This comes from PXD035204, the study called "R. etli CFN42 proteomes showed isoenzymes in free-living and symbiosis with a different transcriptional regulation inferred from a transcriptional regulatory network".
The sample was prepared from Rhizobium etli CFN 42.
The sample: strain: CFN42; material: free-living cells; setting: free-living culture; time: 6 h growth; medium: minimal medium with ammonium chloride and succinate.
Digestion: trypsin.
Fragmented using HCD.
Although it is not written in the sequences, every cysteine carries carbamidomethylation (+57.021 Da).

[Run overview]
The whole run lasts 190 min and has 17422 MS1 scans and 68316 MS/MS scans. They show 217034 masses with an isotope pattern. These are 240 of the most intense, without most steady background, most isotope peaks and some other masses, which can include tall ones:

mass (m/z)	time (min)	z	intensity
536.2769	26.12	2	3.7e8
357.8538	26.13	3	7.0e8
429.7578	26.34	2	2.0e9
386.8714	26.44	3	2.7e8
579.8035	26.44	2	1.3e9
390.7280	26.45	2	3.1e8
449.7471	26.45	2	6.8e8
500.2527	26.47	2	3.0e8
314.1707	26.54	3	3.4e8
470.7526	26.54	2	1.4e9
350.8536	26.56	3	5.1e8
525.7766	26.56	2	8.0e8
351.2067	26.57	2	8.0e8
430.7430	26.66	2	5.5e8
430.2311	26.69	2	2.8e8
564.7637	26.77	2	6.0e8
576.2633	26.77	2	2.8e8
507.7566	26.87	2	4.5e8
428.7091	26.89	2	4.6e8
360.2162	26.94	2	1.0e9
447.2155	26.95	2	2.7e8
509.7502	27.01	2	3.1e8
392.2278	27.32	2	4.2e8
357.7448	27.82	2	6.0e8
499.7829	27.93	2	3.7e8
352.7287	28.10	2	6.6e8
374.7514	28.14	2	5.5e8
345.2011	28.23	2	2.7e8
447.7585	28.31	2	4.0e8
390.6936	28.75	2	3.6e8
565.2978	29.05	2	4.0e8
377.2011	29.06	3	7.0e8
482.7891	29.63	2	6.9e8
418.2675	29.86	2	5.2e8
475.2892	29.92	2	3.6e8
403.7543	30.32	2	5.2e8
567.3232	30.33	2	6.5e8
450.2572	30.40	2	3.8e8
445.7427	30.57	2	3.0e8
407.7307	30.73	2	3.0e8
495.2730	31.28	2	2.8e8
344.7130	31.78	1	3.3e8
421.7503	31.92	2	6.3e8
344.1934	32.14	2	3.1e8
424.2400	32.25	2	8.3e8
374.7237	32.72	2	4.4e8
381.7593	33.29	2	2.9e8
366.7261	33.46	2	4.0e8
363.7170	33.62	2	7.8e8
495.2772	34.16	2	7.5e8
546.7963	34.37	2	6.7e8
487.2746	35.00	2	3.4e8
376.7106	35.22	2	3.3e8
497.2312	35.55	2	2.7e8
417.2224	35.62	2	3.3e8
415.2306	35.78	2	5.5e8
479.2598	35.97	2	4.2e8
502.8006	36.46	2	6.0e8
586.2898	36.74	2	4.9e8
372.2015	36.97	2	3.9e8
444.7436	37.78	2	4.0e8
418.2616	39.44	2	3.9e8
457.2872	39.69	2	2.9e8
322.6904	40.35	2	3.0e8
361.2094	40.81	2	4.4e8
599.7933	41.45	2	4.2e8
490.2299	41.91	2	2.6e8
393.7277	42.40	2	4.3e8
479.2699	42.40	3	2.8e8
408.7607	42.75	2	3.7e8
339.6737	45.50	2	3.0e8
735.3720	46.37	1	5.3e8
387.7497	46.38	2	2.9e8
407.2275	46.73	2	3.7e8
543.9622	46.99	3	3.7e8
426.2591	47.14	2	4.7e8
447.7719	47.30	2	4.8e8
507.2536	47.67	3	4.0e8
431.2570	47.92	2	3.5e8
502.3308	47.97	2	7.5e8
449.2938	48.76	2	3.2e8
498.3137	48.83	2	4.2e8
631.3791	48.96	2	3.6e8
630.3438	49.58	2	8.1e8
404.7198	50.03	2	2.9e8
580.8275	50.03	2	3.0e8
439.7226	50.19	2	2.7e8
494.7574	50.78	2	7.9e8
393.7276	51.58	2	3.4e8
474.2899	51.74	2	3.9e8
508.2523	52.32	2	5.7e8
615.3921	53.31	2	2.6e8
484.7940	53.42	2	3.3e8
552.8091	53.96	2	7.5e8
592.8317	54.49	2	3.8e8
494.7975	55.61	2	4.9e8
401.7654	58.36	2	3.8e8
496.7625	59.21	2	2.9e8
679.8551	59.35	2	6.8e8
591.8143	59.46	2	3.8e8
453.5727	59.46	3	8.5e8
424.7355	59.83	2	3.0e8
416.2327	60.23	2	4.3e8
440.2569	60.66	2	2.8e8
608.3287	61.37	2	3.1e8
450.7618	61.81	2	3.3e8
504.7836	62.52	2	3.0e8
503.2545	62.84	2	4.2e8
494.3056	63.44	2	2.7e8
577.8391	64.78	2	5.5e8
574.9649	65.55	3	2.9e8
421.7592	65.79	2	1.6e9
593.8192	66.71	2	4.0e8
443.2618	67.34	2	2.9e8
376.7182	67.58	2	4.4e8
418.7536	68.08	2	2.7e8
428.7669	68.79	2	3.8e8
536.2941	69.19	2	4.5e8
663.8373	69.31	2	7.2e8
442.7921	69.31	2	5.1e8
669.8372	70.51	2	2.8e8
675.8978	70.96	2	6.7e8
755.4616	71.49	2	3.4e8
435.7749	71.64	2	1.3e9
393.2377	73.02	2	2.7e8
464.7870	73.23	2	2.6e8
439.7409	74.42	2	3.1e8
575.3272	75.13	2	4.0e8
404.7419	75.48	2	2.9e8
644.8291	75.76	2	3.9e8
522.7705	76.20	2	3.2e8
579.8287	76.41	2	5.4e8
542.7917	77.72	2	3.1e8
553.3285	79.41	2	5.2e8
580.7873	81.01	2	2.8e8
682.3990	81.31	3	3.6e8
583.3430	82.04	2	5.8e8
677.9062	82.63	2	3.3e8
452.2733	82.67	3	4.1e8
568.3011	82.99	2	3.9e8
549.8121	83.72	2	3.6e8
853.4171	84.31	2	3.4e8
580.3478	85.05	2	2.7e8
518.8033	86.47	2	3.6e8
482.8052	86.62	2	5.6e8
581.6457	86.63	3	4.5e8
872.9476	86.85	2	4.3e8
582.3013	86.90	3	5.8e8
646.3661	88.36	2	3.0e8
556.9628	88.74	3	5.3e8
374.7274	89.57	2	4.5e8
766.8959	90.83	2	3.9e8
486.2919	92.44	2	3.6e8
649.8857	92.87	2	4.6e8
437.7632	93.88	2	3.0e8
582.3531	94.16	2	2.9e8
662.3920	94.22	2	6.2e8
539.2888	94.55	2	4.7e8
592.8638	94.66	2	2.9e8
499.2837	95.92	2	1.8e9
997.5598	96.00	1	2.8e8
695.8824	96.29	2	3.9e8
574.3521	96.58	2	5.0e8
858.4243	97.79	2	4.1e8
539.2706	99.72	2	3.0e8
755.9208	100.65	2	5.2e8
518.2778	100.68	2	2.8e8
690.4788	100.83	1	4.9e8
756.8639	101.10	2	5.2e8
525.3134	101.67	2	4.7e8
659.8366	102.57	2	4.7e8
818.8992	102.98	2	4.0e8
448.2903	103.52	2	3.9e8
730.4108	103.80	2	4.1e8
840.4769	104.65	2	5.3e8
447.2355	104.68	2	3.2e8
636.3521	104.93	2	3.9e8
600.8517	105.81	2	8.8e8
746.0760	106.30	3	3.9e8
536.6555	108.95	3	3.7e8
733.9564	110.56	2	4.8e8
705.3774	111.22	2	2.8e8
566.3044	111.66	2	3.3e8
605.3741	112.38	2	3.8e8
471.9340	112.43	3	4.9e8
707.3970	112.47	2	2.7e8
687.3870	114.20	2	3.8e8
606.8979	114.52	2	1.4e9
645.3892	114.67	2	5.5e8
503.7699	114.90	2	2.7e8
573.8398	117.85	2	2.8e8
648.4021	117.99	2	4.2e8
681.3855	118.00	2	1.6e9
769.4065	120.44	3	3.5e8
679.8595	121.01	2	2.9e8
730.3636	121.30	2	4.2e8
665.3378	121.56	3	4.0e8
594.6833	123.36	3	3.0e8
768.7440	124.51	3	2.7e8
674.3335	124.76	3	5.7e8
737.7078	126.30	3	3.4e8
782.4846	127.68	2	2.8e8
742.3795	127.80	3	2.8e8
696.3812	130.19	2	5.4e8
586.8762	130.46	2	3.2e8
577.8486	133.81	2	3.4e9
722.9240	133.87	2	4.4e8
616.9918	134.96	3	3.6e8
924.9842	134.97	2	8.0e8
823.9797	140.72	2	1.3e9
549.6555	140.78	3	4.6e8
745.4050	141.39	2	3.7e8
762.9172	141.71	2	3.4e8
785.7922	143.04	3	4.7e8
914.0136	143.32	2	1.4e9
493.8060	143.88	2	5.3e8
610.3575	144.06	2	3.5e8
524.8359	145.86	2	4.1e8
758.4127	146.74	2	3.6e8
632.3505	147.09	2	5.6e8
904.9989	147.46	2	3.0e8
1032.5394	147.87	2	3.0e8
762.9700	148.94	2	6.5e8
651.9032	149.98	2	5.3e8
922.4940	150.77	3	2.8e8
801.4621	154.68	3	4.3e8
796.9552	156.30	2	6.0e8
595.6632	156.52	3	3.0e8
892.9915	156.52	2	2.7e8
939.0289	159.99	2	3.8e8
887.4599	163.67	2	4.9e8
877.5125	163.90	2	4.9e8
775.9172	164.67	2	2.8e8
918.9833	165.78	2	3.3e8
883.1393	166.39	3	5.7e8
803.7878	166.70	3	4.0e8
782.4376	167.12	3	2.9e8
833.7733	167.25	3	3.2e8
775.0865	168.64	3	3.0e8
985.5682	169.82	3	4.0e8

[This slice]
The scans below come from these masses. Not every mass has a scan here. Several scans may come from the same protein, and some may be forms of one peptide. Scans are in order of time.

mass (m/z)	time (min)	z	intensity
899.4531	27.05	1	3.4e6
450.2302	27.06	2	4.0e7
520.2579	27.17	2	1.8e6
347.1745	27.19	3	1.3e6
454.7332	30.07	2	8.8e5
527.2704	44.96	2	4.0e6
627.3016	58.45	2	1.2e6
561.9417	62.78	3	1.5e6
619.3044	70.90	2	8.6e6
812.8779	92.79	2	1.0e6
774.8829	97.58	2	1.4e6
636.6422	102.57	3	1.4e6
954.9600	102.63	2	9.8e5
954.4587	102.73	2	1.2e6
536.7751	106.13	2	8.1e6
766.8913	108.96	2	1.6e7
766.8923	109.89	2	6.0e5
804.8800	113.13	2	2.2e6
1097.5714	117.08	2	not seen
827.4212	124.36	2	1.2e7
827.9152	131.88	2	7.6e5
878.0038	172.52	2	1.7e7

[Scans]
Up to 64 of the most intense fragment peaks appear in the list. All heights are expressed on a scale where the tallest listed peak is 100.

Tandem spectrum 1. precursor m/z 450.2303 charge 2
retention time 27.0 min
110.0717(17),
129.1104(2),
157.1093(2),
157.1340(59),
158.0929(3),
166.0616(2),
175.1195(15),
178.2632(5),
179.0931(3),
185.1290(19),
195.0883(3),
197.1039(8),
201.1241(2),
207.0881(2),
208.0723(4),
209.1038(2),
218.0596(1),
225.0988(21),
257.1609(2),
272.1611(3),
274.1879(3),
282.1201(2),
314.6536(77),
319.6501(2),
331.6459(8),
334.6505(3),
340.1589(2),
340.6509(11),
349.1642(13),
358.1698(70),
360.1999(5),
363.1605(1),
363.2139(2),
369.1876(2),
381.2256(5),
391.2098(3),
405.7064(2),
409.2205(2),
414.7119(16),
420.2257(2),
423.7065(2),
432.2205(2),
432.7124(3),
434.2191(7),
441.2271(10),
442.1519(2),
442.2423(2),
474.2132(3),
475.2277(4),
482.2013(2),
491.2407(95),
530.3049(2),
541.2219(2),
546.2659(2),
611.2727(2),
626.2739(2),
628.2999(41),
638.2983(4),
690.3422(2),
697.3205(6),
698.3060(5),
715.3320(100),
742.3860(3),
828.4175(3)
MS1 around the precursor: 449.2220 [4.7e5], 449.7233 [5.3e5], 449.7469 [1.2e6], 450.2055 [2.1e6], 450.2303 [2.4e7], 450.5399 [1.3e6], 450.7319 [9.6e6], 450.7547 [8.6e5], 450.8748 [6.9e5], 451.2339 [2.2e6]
Possible sequences:
#1 ALSHGCVR | confident, 99%
Source protein: Hypothetical conserved protein (RHE_CH02382, Q2K7M4)
Ions assigned: 110.0717 H immonium, 157.1093 y1-H2O, 157.1340 a2, 158.0929 y1-NH3, 175.1195 y1, 185.1290 b2, 195.0883 int HG, 197.1039 int SH-CO, 201.1241 int LS, 207.0881 int SH-H2O, 218.0596 int GC, 225.0988 int SH, 257.1609 y2-NH3, 272.1611 b3, 274.1879 y2, 282.1201 int SHG, 314.6536 y5++, 349.1642 y6-H2O++, 358.1698 y6++, 381.2256 a4, 391.2098 b4-H2O, 405.7064 y7-H2O++, 409.2205 b4, 414.7119 y7++, 434.2191 y3, 441.2271 prec-H2O++, 442.1519 int SHGC, 474.2132 y4-NH3, 491.2407 y4, 611.2727 y5-NH3, 626.2739 b6, 628.2999 y5, 697.3205 y6-H2O, 698.3060 y6-NH3, 715.3320 y6, 828.4175 y7

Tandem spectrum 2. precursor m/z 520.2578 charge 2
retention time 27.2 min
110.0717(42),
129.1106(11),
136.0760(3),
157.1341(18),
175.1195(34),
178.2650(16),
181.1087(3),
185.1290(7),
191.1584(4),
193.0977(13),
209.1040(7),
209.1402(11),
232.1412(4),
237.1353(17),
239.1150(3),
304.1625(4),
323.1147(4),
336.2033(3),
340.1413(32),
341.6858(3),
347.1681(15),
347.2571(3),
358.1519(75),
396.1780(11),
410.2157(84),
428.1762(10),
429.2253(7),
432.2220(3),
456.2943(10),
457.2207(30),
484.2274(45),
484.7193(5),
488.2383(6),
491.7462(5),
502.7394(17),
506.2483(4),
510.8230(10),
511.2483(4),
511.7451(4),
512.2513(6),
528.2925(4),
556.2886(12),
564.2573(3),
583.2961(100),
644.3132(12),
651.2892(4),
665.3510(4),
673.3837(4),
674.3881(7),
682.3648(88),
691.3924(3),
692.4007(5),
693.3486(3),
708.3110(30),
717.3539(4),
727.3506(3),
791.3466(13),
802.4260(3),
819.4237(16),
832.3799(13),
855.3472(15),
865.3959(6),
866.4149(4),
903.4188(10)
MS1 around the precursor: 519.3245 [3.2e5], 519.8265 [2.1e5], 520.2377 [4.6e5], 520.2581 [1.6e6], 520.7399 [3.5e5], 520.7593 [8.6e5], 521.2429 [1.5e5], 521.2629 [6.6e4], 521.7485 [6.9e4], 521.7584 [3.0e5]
Possible sequences:
#1 GYHVVHGDR | confident, 99%
Source protein: Hypothetical conserved protein (RHE_PE00137, Q2K0C9)
Ions assigned: 110.0717 H immonium, 136.0760 Y immonium, 175.1195 y1, 193.0977 a2, 209.1402 int HV-CO, 237.1353 int HV, 336.2033 int HVV, 340.1413 b3-H2O, 341.6858 y6++, 347.1681 y3, 358.1519 b3, 410.2157 y7++, 429.2253 a4, 457.2207 b4, 484.2274 y4, 491.7462 y8++, 511.2483 prec-H2O++, 511.7451 prec-NH3++, 528.2925 a5, 556.2886 b5, 583.2961 y5, 665.3510 a6, 682.3648 y6, 693.3486 b6, 819.4237 y7, 865.3959 b8
Another precursor seems to contribute: ALM[Oxidation]GSNM[Oxidation]QR, 2+, precursor 520.24. Ions: 185.1290 b2, 564.2573 y4, 651.2892 y5, 708.3110 y6, 855.3472 y7

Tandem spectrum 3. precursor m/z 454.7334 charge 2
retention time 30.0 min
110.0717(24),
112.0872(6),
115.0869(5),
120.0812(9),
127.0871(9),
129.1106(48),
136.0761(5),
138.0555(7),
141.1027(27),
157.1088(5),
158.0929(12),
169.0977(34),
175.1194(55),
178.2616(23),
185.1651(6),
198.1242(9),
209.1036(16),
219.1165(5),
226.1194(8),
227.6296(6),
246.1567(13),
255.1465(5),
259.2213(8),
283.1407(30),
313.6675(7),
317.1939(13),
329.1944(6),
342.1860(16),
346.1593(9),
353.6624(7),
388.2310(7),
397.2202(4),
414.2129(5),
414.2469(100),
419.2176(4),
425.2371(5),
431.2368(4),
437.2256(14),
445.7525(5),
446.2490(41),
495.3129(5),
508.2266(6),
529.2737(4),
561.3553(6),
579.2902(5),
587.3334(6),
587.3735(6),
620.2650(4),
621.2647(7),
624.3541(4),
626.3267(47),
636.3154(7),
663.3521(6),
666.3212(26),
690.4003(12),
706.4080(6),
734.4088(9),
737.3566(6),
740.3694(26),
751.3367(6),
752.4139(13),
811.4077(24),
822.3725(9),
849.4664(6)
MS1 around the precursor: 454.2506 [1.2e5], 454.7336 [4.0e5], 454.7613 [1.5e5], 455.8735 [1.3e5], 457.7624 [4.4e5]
Possible sequences:
#1 PANPDPAAR | confident, 99%
Source protein: Hypothetical conserved protein (RHE_CH02382, Q2K7M4)
Ions assigned: 112.0872 R-NH3 immonium, 141.1027 a2, 157.1088 y1-H2O, 158.0929 y1-NH3, 169.0977 b2, 175.1194 y1, 246.1567 y2, 255.1465 a3, 283.1407 b3, 313.6675 y6++, 317.1939 y3, 397.2202 y4-NH3, 414.2469 y4, 529.2737 y5, 626.3267 y6, 740.3694 y7, 811.4077 y8

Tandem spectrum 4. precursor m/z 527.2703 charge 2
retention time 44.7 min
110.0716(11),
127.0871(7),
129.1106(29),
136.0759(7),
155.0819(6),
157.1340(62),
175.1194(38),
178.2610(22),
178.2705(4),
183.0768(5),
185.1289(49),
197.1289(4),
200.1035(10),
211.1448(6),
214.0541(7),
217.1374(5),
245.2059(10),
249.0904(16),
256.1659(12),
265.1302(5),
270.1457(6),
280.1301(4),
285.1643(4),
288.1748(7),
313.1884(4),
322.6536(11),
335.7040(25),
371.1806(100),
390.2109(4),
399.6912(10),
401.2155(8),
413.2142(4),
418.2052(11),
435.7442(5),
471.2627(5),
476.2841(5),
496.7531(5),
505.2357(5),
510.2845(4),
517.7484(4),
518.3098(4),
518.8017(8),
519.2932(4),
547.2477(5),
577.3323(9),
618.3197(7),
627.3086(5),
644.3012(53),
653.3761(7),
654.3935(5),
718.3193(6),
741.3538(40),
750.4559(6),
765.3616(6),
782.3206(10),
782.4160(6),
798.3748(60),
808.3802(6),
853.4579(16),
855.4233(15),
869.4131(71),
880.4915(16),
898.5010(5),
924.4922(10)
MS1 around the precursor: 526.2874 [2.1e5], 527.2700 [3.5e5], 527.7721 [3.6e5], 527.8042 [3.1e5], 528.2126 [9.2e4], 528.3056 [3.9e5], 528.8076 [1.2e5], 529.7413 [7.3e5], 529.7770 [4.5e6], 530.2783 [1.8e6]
Possible sequences:
#1 ALAGPPEGADR | confident, 99%
Source protein: Hypothetical conserved protein (RHE_PE00137, Q2K0C9)
Ions assigned: 127.0871 int GP-CO, 155.0819 int GP, 157.1340 a2, 175.1194 y1, 185.1289 b2, 256.1659 b3, 313.1884 b4, 322.6536 y6++, 371.1806 y7++, 399.6912 y8++, 418.2052 y4, 547.2477 y5, 618.3197 b7-H2O, 644.3012 y6, 741.3538 y7, 798.3748 y8, 869.4131 y9

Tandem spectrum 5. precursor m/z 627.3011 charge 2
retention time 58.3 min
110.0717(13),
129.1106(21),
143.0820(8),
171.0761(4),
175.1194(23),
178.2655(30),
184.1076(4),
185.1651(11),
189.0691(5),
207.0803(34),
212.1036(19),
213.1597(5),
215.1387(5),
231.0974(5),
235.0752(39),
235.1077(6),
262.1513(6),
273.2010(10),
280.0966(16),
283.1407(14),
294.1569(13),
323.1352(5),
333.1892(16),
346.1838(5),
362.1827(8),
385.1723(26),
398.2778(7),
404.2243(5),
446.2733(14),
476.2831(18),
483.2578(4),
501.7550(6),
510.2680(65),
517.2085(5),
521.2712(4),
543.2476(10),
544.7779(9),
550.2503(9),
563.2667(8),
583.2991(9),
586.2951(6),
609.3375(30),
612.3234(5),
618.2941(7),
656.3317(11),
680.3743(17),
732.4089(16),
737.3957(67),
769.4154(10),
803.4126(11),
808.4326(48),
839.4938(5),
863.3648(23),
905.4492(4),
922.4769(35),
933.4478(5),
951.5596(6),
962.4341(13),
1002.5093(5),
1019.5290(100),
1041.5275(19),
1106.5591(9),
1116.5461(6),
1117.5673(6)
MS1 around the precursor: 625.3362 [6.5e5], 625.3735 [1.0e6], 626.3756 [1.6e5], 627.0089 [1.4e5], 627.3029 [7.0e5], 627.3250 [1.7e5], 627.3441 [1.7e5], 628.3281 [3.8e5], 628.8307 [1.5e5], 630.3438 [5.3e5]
Possible sequences:
#1 M[Oxidation]SPNAGAYIASR | confident, 99%
Source protein: Hypothetical conserved protein (RHE_CH02382, Q2K7M4)
Ions assigned: 171.0761 b2-CH4SO, 175.1194 y1, 184.1076 int PN-CO, 207.0803 a2, 212.1036 int PN, 235.0752 b2, 235.1077 int AY, 262.1513 y2, 283.1407 int PNA, 333.1892 y3, 446.2733 y4, 501.7550 y10-NH3++, 510.2680 y10++, 517.2085 b5, 544.7779 y11-H2O++, 609.3375 y5, 618.2941 prec-H2O++, 680.3743 y6, 737.3957 y7, 808.4326 y8, 905.4492 y9-NH3, 922.4769 y9, 1002.5093 y10-NH3, 1019.5290 y10, 1106.5591 y11

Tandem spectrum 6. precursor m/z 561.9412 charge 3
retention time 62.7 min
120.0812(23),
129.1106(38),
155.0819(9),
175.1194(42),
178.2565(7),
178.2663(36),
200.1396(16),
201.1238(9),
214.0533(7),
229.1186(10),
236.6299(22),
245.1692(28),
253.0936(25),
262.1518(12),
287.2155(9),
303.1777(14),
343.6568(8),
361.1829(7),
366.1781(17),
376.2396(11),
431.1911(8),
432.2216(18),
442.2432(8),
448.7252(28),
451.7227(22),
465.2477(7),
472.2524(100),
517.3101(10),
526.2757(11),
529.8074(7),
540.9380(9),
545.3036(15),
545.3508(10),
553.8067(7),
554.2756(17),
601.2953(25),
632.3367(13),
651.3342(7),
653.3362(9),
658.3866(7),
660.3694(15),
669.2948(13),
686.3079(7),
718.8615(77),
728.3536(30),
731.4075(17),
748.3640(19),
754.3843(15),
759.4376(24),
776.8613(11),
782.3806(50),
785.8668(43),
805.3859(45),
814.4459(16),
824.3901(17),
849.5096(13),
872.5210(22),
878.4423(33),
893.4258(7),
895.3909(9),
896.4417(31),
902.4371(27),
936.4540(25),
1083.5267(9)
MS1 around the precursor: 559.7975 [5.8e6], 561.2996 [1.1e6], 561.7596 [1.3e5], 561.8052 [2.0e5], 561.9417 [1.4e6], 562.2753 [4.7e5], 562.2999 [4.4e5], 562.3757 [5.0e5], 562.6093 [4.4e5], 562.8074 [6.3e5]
Possible sequences:
#1 LDGRPNEPGFEPAER | confident, 99%
Source protein: Hypothetical conserved protein (RHE_PE00137, Q2K0C9)
Ions assigned: 120.0812 F immonium, 155.0819 int PG, 175.1194 y1, 201.1238 a2, 229.1186 b2, 236.6299 y4++, 431.1911 int EPGF, 442.2432 b4, 451.7227 y8++, 472.2524 y4, 601.2953 y5, 653.3362 b6, 728.3536 y13++, 748.3640 y6, 754.3843 a7, 776.8613 y14-H2O++, 782.3806 b7, 785.8668 y14++, 805.3859 y7, 902.4371 y8, 936.4540 b9, 1083.5267 b10
Another precursor seems to contribute: DHLVIVADSR, 2+, precursor 562.81. Ions: 253.0936 b2, 262.1518 y2, 366.1781 b3, 465.2477 b4, 660.3694 y6, 759.4376 y7, 872.5210 y8

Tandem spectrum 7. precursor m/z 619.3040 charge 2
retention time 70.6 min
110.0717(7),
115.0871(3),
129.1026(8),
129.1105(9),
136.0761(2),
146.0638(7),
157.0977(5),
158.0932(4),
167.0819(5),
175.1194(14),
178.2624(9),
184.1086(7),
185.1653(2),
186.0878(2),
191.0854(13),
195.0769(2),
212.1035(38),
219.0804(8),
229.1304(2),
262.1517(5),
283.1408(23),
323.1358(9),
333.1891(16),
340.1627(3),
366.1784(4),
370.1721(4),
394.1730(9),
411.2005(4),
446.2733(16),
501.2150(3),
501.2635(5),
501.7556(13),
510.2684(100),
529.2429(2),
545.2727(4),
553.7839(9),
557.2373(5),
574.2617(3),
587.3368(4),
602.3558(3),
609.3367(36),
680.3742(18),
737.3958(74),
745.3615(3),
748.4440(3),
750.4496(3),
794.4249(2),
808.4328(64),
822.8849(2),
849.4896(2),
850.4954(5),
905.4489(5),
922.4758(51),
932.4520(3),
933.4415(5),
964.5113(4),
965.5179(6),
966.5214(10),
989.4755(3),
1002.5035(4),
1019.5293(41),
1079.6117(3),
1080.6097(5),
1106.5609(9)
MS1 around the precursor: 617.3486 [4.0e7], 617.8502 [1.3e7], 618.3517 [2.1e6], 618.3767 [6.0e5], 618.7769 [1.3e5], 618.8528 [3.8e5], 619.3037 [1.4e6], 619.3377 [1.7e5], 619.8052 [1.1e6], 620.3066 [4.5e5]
Compared with scan 5, the neutral mass is about 15.99 Da lighter. The peaks in common include scan 5's y5, y6, y7, y8, y9, y10, y10++ and y11. Moved by the same mass: that scan's b2 to 219.0804, b5 to 501.2150.
Possible sequences:
#1 MSPNAGAYIASR | confident, 99%
Source protein: Hypothetical conserved protein (RHE_CH02382, Q2K7M4)
Ions assigned: 136.0761 Y immonium, 158.0932 y1-NH3, 175.1194 y1, 184.1086 int PN-CO, 186.0878 int NA, 191.0854 a2, 212.1035 int PN, 219.0804 b2, 262.1517 y2, 283.1408 int PNA, 333.1891 y3, 340.1627 int PNAG, 370.1721 int SPNA, 411.2005 int PNAGA, 446.2733 y4, 501.2150 b5, 501.2635 y10-H2O++, 501.7556 y10-NH3++, 510.2684 y10++, 545.2727 y11-NH3++, 553.7839 y11++, 574.2617 int PNAGAY, 609.3367 y5, 680.3742 y6, 737.3958 y7, 808.4328 y8, 905.4489 y9-NH3, 922.4758 y9, 1002.5035 y10-NH3, 1019.5293 y10, 1106.5609 y11

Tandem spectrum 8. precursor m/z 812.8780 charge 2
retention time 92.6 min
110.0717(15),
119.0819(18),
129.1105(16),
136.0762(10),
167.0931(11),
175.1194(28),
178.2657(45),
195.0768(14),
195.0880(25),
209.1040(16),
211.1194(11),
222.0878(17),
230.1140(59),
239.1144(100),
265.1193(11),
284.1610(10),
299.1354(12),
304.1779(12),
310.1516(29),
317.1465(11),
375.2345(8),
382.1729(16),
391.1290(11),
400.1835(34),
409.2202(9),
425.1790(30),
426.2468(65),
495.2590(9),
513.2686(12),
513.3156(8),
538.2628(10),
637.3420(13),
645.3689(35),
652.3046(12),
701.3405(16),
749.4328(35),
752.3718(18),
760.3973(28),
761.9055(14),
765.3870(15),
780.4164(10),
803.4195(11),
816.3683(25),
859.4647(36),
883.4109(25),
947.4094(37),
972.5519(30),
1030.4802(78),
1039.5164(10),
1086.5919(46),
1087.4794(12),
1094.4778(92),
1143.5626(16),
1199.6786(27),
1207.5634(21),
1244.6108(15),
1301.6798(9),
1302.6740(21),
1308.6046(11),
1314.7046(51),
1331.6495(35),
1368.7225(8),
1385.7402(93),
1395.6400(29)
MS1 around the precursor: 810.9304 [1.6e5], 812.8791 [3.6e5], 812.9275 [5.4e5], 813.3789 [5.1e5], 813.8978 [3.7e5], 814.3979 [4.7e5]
Possible sequences:
#1 TQSTIFMDQM[Oxidation]PPGR | confident, 99%
Source protein: Hypothetical conserved protein (RHE_CH02382, Q2K7M4)
Ions assigned: 175.1194 y1, 230.1140 b2, 299.1354 b3-H2O, 317.1465 b3, 391.1290 int DQM[Oxidation], 400.1835 b4-H2O, 409.2202 y4-NH3, 426.2468 y4, 513.2686 b5-H2O, 637.3420 y6-CH4SO, 701.3405 y6, 752.3718 y7-CH4SO, 816.3683 y7, 883.4109 y8-CH4SO, 947.4094 y8, 1030.4802 y9-CH4SO, 1094.4778 y9, 1143.5626 y10-CH4SO, 1207.5634 y10, 1244.6108 y11-CH4SO, 1308.6046 y11, 1331.6495 y12-CH4SO, 1395.6400 y12

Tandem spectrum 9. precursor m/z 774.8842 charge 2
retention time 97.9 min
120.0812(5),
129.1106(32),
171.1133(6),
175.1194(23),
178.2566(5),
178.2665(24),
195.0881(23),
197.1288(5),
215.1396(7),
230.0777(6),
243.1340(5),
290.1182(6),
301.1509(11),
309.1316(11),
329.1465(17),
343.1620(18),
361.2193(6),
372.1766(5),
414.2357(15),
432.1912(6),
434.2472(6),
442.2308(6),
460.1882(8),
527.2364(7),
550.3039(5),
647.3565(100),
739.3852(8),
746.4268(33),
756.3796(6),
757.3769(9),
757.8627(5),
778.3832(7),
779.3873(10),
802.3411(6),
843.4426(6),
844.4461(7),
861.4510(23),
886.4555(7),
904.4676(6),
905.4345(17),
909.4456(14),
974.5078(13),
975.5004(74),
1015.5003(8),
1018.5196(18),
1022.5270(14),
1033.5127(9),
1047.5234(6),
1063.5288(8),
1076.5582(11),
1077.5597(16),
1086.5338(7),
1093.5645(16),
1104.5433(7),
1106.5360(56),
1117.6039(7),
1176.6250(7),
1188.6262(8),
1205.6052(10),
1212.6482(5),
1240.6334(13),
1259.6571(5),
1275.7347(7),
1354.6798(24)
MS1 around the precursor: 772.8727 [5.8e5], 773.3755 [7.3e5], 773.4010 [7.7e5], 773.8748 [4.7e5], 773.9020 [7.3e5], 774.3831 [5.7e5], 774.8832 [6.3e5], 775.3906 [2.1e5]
Possible sequences:
#1 GHNFALNATFDSVR | fairly confident, 90%
Ions assigned: 120.0812 F immonium, 175.1194 y1, 195.0881 b2, 309.1316 b3, 361.2193 y3, 527.2364 b5, 909.4456 y8, 1022.5270 y9, 1093.5645 y10, 1240.6334 y11, 1354.6798 y12

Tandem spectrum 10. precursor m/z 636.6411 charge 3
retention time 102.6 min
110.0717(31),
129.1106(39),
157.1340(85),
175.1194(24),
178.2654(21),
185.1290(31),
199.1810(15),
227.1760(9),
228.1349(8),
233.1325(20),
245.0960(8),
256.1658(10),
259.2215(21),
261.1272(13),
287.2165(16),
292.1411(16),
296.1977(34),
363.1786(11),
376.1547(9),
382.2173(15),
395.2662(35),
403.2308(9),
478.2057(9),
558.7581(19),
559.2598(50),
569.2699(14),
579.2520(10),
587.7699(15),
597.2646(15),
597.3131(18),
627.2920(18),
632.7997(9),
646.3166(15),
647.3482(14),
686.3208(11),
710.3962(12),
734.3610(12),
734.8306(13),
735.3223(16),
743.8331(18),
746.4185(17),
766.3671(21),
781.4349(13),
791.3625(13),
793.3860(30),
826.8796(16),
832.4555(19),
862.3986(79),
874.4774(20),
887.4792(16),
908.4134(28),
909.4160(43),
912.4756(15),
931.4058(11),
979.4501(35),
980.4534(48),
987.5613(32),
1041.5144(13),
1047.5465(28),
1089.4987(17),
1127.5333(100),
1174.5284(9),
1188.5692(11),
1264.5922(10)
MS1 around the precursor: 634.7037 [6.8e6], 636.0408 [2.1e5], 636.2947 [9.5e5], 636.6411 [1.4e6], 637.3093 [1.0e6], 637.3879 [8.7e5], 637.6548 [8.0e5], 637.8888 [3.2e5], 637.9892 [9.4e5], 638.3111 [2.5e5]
Possible sequences:
#1 AIAADTTHPVTFFCGGSR | fairly confident, 90%
Source protein: Hypothetical conserved protein (RHE_PE00137, Q2K0C9)
Ions assigned: 110.0717 H immonium, 157.1340 a2, 175.1194 y1, 185.1290 b2, 256.1658 b3, 632.7997 y11++, 791.3625 y14++, 826.8796 y15++, 862.3986 y16++, 931.4058 y8, 1127.5333 y10, 1264.5922 y11

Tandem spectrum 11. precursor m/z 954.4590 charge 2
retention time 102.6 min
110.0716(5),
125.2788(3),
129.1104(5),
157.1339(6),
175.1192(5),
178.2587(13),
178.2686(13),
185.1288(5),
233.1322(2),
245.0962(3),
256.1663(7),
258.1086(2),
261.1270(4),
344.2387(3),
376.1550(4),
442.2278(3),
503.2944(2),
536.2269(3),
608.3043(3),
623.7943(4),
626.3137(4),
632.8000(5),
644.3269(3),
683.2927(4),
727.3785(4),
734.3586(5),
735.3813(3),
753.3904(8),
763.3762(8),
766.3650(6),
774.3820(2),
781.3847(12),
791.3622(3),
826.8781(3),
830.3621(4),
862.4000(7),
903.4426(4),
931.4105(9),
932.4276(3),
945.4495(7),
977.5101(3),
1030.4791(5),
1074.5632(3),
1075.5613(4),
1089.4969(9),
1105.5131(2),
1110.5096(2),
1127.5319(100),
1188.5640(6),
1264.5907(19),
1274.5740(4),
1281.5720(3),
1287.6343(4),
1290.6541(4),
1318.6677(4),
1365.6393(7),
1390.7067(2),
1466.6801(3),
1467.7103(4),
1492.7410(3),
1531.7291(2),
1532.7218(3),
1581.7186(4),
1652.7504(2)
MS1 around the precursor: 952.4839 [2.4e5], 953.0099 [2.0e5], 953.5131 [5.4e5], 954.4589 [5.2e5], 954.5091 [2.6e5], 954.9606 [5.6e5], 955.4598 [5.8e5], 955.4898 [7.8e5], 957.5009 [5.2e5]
The same neutral mass as scan 10, in a different charge state and at about the same time. The peaks in common include that scan's y1, y8, y10, y11, y11++, y14++, y15++ and y16++.
Possible sequences:
#1 AIAADTTHPVTFFCGGSR | confident, 99%
Source protein: Hypothetical conserved protein (RHE_PE00137, Q2K0C9)
Ions assigned: 110.0716 H immonium, 157.1339 a2, 175.1192 y1, 185.1288 b2, 256.1663 b3, 258.1086 int AAD, 442.2278 b5, 536.2269 y5, 623.7943 y11-H2O++, 626.3137 b7-H2O, 632.8000 y11++, 644.3269 b7, 683.2927 y6, 753.3904 a8, 763.3762 b8-H2O, 781.3847 b8, 791.3622 y14++, 826.8781 y15++, 830.3621 y7, 862.4000 y16++, 931.4105 y8, 945.4495 prec-H2O++, 977.5101 b10, 1030.4791 y9, 1110.5096 y10-NH3, 1127.5319 y10, 1264.5907 y11, 1365.6393 y12, 1466.6801 y13, 1532.7218 b14, 1581.7186 y14, 1652.7504 y15

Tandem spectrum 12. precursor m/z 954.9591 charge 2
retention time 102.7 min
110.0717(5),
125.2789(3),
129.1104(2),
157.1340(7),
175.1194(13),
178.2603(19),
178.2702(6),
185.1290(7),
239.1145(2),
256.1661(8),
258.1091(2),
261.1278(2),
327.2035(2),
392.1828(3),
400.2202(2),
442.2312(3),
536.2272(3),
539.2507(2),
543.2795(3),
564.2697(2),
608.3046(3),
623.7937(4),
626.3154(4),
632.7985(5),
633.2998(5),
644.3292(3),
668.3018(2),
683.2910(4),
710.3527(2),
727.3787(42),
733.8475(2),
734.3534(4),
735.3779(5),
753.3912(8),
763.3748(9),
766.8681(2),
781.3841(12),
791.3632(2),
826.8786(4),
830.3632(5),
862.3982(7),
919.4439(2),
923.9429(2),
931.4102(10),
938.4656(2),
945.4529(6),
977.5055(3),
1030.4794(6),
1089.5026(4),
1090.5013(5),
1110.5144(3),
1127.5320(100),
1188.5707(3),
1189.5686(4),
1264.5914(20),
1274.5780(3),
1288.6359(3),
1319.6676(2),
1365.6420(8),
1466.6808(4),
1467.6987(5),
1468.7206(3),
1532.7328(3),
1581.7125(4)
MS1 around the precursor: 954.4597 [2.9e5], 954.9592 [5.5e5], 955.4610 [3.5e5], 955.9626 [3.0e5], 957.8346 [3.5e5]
Possible sequences:
#1 AIAADTTHPVTFFCGGSR via the M+1 peak | confident, 99%
Source protein: Hypothetical conserved protein (RHE_PE00137, Q2K0C9)
Ions assigned: 110.0717 H immonium, 157.1340 a2, 175.1194 y1, 185.1290 b2, 239.1145 int TH, 256.1661 b3, 258.1091 int AAD, 327.2035 b4, 442.2312 b5, 536.2272 y5, 543.2795 b6, 564.2697 y10++, 623.7937 y11-H2O++, 626.3154 b7-H2O, 632.7985 y11++, 633.2998 y11++ iso1, 644.3292 b7, 683.2910 y6, 733.8475 y13++, 734.3534 y13++ iso1, 753.3912 a8, 763.3748 b8-H2O, 766.8681 b14++, 781.3841 b8, 791.3632 y14++, 826.8786 y15++, 830.3632 y7, 862.3982 y16++, 931.4102 y8, 945.4529 prec-H2O++, 977.5055 b10, 1030.4794 y9, 1110.5144 y10-NH3, 1127.5320 y10, 1264.5914 y11, 1365.6420 y12, 1466.6808 y13, 1532.7328 b14, 1581.7125 y14

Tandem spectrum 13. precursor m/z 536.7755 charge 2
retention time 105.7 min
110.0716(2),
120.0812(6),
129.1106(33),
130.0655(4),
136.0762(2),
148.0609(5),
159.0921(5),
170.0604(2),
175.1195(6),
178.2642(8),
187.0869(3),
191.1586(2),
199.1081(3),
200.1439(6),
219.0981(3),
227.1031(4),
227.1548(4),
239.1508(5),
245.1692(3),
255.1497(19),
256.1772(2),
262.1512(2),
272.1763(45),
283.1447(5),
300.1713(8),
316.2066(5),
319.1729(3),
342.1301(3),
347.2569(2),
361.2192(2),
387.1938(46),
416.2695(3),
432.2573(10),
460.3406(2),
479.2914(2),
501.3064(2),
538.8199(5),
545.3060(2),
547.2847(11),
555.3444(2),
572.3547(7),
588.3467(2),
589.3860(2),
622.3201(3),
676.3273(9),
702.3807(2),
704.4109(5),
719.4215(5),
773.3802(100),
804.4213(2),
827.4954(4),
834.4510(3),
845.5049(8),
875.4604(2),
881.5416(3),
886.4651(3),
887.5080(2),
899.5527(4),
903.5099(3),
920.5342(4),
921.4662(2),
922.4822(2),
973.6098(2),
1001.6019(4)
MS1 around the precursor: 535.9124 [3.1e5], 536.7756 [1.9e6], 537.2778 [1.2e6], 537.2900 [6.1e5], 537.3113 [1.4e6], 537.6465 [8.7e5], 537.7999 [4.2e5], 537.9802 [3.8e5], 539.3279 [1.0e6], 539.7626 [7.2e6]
Possible sequences:
#1 WLPEDLGSR | confident, 99%
Source protein: Hypothetical conserved protein (RHE_CH02382, Q2K7M4)
Ions assigned: 159.0921 W immonium, 175.1195 y1, 199.1081 int PE-CO, 227.1031 int PE, 262.1512 y2, 272.1763 a2, 300.1713 b2, 319.1729 y3, 342.1301 int PED, 387.1938 y7++, 432.2573 y4, 547.2847 y5, 676.3273 y6, 773.3802 y7, 886.4651 y8

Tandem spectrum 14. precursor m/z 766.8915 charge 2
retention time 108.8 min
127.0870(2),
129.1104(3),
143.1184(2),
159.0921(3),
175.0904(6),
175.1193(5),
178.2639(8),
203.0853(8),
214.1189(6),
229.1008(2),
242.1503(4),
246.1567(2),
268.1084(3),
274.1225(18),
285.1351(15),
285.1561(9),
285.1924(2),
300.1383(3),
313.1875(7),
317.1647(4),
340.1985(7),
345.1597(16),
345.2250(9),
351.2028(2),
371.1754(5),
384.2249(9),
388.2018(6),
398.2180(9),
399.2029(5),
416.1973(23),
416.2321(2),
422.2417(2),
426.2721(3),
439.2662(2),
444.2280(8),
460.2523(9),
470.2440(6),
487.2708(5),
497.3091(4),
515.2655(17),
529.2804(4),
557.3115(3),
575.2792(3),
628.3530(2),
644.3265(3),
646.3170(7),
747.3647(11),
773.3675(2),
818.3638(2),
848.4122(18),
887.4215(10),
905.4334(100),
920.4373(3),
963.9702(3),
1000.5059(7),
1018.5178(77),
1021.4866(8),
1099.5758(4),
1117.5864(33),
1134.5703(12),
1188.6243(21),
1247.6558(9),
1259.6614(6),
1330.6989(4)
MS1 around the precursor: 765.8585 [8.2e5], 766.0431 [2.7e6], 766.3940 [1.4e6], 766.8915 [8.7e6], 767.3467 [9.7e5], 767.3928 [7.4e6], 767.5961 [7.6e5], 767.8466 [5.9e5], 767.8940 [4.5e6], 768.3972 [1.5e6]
Possible sequences:
#1 AMAAAVLGTTADDVAR | confident, 99%
Source protein: Hypothetical conserved protein (RHE_CH02382, Q2K7M4)
Ions assigned: 175.0904 a2, 175.1193 y1, 203.0853 b2, 214.1189 int AAA, 242.1503 int AAV, 246.1567 y2, 274.1225 b3, 313.1875 int AAAV, 317.1647 a4, 345.1597 b4, 345.2250 y3, 388.2018 a5, 416.1973 b5, 460.2523 y4, 487.2708 a6, 515.2655 b6, 575.2792 y5, 628.3530 b7, 646.3170 y6, 747.3647 y7, 848.4122 y8, 887.4215 y9-H2O, 905.4334 y9, 1000.5059 y10-H2O, 1018.5178 y10, 1099.5758 y11-H2O, 1117.5864 y11, 1188.6243 y12, 1259.6614 y13, 1330.6989 y14
Another precursor seems to contribute: FHIITFEGAFHGR, 2+, precursor 766.39. Ions: 285.1351 b2, 398.2180 b3, 644.3265 y6, 773.3675 y7, 920.4373 y8, 1021.4866 y9, 1134.5703 y10, 1247.6558 y11

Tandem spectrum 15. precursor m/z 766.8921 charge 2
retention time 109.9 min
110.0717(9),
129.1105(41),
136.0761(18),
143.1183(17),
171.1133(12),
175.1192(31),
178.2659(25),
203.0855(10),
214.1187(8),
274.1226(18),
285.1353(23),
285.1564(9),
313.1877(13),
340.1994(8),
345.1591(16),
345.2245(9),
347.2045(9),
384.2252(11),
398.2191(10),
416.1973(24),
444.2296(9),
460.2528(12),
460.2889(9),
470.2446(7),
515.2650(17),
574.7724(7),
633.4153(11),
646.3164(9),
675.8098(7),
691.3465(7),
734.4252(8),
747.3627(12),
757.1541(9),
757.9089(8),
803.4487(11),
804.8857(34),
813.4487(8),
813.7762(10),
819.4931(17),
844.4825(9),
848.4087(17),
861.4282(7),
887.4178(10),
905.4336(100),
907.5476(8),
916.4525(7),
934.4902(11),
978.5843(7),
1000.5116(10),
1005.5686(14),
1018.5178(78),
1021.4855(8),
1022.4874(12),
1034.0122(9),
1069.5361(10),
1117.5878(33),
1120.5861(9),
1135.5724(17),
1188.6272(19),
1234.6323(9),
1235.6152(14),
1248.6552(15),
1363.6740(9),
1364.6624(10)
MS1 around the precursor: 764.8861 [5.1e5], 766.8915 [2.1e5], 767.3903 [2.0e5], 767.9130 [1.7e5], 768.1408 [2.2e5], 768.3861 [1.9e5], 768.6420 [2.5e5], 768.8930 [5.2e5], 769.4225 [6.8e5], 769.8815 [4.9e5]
The same precursor as scan 14. Shared peaks include scan 14's y4, y6, y7, y8, y9, y10, y11 and y12.
Possible sequences:
#1 AMAAAVLGTTADDVAR | confident, 99%
Source protein: Hypothetical conserved protein (RHE_CH02382, Q2K7M4)
Ions assigned: 143.1183 int AV-CO, 171.1133 int AV, 175.1192 y1, 203.0855 b2, 214.1187 int AAA, 274.1226 b3, 313.1877 int AAAV, 345.1591 b4, 345.2245 y3, 416.1973 b5, 460.2528 y4, 515.2650 b6, 646.3164 y6, 747.3627 y7, 848.4087 y8, 887.4178 y9-H2O, 905.4336 y9, 1000.5116 y10-H2O, 1018.5178 y10, 1117.5878 y11, 1188.6272 y12

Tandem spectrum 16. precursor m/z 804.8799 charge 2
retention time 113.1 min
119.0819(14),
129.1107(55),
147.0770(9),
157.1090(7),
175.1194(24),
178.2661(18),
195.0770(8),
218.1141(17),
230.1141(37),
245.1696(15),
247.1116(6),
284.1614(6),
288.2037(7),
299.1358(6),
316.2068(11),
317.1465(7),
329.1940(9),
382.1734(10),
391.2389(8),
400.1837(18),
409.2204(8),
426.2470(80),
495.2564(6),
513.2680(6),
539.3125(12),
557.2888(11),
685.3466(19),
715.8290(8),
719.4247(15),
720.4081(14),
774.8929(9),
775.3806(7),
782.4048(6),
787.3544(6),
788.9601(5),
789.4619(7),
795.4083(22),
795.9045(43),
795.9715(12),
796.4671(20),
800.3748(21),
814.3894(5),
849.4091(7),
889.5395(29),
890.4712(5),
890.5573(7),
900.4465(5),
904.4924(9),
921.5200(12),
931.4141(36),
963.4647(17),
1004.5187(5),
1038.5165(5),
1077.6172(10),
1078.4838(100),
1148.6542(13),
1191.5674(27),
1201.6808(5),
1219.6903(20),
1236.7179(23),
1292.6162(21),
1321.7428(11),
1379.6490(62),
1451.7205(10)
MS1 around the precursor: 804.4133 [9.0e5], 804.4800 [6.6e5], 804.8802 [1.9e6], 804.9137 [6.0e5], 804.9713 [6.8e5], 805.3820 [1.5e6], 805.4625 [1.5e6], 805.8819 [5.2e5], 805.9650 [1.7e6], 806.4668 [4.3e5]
Relative to scan 8, the neutral mass is about 16.00 Da lighter. Shared peaks include that scan's b2, b3, y1 and y4. Shifted by that mass: scan 8's y6 to 685.3466, y7 to 800.3748, y8 to 931.4141, y9 to 1078.4838, y10 to 1191.5674.
Possible sequences:
#1 TQSTIFMDQMPPGR | confident, 99%
Source protein: Hypothetical conserved protein (RHE_CH02382, Q2K7M4)
Ions assigned: 157.1090 y1-H2O, 175.1194 y1, 230.1141 b2, 299.1358 b3-H2O, 317.1465 b3, 329.1940 y3, 400.1837 b4-H2O, 409.2204 y4-NH3, 426.2470 y4, 513.2680 b5-H2O, 557.2888 y5, 685.3466 y6, 800.3748 y7, 931.4141 y8, 1078.4838 y9, 1191.5674 y10, 1292.6162 y11, 1379.6490 y12

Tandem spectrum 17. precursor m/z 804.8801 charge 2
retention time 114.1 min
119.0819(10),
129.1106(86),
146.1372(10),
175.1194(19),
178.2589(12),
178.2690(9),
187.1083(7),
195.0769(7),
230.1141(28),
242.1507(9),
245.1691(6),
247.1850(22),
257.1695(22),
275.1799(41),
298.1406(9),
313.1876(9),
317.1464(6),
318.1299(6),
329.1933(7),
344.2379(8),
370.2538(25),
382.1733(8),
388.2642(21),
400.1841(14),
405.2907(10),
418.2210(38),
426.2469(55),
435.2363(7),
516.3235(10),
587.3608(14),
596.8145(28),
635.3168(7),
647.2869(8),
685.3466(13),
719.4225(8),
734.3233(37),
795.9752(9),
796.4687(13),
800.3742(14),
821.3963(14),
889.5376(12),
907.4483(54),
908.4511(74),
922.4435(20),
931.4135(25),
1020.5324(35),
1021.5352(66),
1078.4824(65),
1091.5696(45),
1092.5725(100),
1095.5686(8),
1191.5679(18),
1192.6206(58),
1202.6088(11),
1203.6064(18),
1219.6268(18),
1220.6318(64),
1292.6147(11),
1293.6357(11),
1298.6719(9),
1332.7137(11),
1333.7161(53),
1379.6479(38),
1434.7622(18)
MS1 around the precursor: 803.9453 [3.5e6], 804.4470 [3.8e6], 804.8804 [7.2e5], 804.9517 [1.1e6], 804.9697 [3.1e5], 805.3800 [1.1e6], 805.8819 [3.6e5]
The same precursor as scan 16. The peaks in common include that scan's y4, y6, y7, y8, y9, y10, y11 and y12.
Possible sequences:
#1 TQSTIFMDQMPPGR | confident, 99%
Source protein: Hypothetical conserved protein (RHE_CH02382, Q2K7M4)
Ions assigned: 175.1194 y1, 230.1141 b2, 317.1464 b3, 329.1933 y3, 400.1841 b4-H2O, 426.2469 y4, 685.3466 y6, 800.3742 y7, 931.4135 y8, 1078.4824 y9, 1191.5679 y10, 1292.6147 y11, 1379.6479 y12

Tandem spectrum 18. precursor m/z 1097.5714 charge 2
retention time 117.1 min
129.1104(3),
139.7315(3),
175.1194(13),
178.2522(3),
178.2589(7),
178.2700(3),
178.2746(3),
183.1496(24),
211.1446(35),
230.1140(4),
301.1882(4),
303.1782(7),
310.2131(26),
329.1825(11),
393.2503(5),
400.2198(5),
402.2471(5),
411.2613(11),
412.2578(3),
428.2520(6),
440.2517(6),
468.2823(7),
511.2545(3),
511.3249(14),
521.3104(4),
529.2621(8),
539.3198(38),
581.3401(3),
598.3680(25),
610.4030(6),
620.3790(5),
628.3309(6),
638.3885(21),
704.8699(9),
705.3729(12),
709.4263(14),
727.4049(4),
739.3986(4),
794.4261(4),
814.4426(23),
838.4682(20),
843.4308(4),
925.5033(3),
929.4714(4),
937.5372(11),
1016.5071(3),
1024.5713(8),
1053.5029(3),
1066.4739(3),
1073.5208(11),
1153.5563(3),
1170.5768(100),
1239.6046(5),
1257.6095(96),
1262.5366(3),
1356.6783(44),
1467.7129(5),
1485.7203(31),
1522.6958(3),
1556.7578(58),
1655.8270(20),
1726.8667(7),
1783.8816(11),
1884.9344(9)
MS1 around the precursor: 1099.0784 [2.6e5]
Possible sequences:
#1 PIVTGAVAEVSPGSDSEPVVQR | confident, 99%
Source protein: Hypothetical conserved protein (RHE_CH02382, Q2K7M4)
Ions assigned: 175.1194 y1, 183.1496 a2, 211.1446 b2, 230.1140 int TGA, 303.1782 y2, 310.2131 b3, 329.1825 int VTGA, 393.2503 b4-H2O, 402.2471 y3, 411.2613 b4, 468.2823 b5, 511.3249 a6, 521.3104 b6-H2O, 539.3198 b6, 581.3401 y5-NH3, 598.3680 y5, 620.3790 b7-H2O, 638.3885 b7, 709.4263 b8, 727.4049 y6, 814.4426 y7, 838.4682 b9, 929.4714 y8, 937.5372 b10, 1016.5071 y9, 1024.5713 b11, 1073.5208 y10, 1153.5563 y11-NH3, 1170.5768 y11, 1239.6046 y12-H2O, 1257.6095 y12, 1356.6783 y13, 1485.7203 y14, 1556.7578 y15, 1655.8270 y16, 1726.8667 y17, 1783.8816 y18, 1884.9344 y19

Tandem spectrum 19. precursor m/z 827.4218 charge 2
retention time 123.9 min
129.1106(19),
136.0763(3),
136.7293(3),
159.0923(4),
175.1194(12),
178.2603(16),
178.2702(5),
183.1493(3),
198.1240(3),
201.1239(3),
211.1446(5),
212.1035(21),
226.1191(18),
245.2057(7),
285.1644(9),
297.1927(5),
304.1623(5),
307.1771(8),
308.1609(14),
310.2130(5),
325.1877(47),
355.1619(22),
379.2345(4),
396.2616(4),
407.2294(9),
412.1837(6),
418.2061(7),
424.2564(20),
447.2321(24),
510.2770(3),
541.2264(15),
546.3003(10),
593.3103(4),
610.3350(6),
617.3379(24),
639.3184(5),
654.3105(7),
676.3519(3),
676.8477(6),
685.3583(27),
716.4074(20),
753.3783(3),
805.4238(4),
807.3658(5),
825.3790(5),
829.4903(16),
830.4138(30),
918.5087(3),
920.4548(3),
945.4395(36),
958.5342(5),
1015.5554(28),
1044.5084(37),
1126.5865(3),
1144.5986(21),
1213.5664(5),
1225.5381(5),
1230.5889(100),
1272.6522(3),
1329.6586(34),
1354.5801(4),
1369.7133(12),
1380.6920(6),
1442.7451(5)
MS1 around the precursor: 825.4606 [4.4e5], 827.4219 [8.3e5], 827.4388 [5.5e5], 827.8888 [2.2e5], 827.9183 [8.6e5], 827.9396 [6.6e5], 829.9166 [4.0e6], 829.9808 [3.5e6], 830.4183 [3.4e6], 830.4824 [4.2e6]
Possible sequences:
#1 NPLVWVDGNQINER | confident, 99%
Source protein: Hypothetical conserved protein (RHE_CH02382, Q2K7M4)
Ions assigned: 159.0923 W immonium, 175.1194 y1, 183.1493 int PL-CO, 211.1446 int PL, 212.1035 b2, 297.1927 a3, 304.1623 y2, 307.1771 b3-H2O, 308.1609 b3-NH3, 310.2130 int PLV, 325.1877 b3, 396.2616 a4, 407.2294 b4-NH3, 418.2061 y3, 424.2564 b4, 593.3103 b5-NH3, 610.3350 b5, 830.4138 y7, 945.4395 y8, 1044.5084 y9, 1213.5664 y10-NH3, 1230.5889 y10, 1329.6586 y11, 1442.7451 y12

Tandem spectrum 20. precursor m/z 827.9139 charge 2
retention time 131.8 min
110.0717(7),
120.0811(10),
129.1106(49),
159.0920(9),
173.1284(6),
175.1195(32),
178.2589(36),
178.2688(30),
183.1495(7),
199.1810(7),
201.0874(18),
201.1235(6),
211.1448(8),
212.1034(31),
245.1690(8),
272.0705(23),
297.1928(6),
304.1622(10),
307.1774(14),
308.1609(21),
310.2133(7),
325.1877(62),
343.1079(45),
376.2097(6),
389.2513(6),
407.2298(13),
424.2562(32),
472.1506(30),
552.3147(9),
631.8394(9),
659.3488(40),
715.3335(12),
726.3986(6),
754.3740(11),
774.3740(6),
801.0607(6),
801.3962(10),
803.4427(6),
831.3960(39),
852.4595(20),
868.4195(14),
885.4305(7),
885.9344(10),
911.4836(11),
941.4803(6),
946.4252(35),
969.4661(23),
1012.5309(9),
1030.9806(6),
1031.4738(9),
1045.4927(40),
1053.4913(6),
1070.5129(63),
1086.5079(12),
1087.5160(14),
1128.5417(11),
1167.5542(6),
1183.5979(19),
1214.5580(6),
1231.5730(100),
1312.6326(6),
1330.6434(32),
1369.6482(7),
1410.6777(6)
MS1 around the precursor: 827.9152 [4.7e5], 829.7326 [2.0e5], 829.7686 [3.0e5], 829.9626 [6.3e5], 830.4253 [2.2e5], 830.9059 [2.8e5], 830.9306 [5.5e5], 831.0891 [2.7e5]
Relative to scan 19, the neutral mass is about 0.98 Da heavier. Shared peaks include scan 19's b2, b3, b4, y1 and y2. Shifted by that mass: that scan's y7 to 831.3960, y8 to 946.4252, y9 to 1045.4927, y10 to 1231.5730, y11 to 1330.6434.
Possible sequences:
#1 NPLVWVDGN[Deamidated]QINER | fairly confident, 95%
Source protein: Hypothetical conserved protein (RHE_CH02382, Q2K7M4)
Ions assigned: 159.0920 W immonium, 175.1195 y1, 183.1495 int PL-CO, 211.1448 int PL, 212.1034 b2, 297.1928 a3, 304.1622 y2, 307.1774 b3-H2O, 308.1609 b3-NH3, 310.2133 int PLV, 325.1877 b3, 407.2298 b4-NH3, 424.2562 b4, 659.3488 y5, 774.3740 y6, 831.3960 y7, 946.4252 y8, 1045.4927 y9, 1231.5730 y10, 1312.6326 y11-H2O, 1330.6434 y11

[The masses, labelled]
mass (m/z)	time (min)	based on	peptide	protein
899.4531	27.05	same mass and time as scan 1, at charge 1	ALSHGCVR	Hypothetical conserved protein (Q2K7M4)
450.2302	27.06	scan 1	ALSHGCVR	Hypothetical conserved protein (Q2K7M4)
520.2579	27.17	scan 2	GYHVVHGDR	Hypothetical conserved protein (Q2K0C9)
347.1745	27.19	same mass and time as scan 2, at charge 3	GYHVVHGDR	Hypothetical conserved protein (Q2K0C9)
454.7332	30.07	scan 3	PANPDPAAR	Hypothetical conserved protein (Q2K7M4)
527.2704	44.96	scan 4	ALAGPPEGADR	Hypothetical conserved protein (Q2K0C9)
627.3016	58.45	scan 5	M[Oxidation]SPNAGAYIASR	Hypothetical conserved protein (Q2K7M4)
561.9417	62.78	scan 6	LDGRPNEPGFEPAER	Hypothetical conserved protein (Q2K0C9)
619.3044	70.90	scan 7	MSPNAGAYIASR	Hypothetical conserved protein (Q2K7M4)
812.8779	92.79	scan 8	TQSTIFMDQM[Oxidation]PPGR	Hypothetical conserved protein (Q2K7M4)
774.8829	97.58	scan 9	GHNFALNATFDSVR	-
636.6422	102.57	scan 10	AIAADTTHPVTFFCGGSR	Hypothetical conserved protein (Q2K0C9)
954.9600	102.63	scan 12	AIAADTTHPVTFFCGGSR via the M+1 peak	Hypothetical conserved protein (Q2K0C9)
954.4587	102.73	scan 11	AIAADTTHPVTFFCGGSR	Hypothetical conserved protein (Q2K0C9)
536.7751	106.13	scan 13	WLPEDLGSR	Hypothetical conserved protein (Q2K7M4)
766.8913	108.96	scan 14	AMAAAVLGTTADDVAR	Hypothetical conserved protein (Q2K7M4)
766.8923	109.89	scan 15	AMAAAVLGTTADDVAR	Hypothetical conserved protein (Q2K7M4)
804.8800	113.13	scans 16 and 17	TQSTIFMDQMPPGR	Hypothetical conserved protein (Q2K7M4)
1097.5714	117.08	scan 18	PIVTGAVAEVSPGSDSEPVVQR	Hypothetical conserved protein (Q2K7M4)
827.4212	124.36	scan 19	NPLVWVDGNQINER	Hypothetical conserved protein (Q2K7M4)
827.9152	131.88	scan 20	NPLVWVDGN[Deamidated]QINER	Hypothetical conserved protein (Q2K7M4)
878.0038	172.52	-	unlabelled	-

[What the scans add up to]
- Scans 1, 3, 5, 7, 8, 13, 14, 15, 16, 17, 18, 19 and 20: 8 peptides of Hypothetical conserved protein (RHE_CH02382, Q2K7M4). These scans cover residues 41-54, 101-122, 149-162, 192-200, 254-265, 394-402, 544-551 and 557-572 of its 633 residues.
- Scans 2, 4, 6, 10, 11 and 12: 4 peptides of Hypothetical conserved protein (RHE_PE00137, Q2K0C9). These scans cover residues 49-57, 70-80, 97-114 and 140-154 of its 191 residues.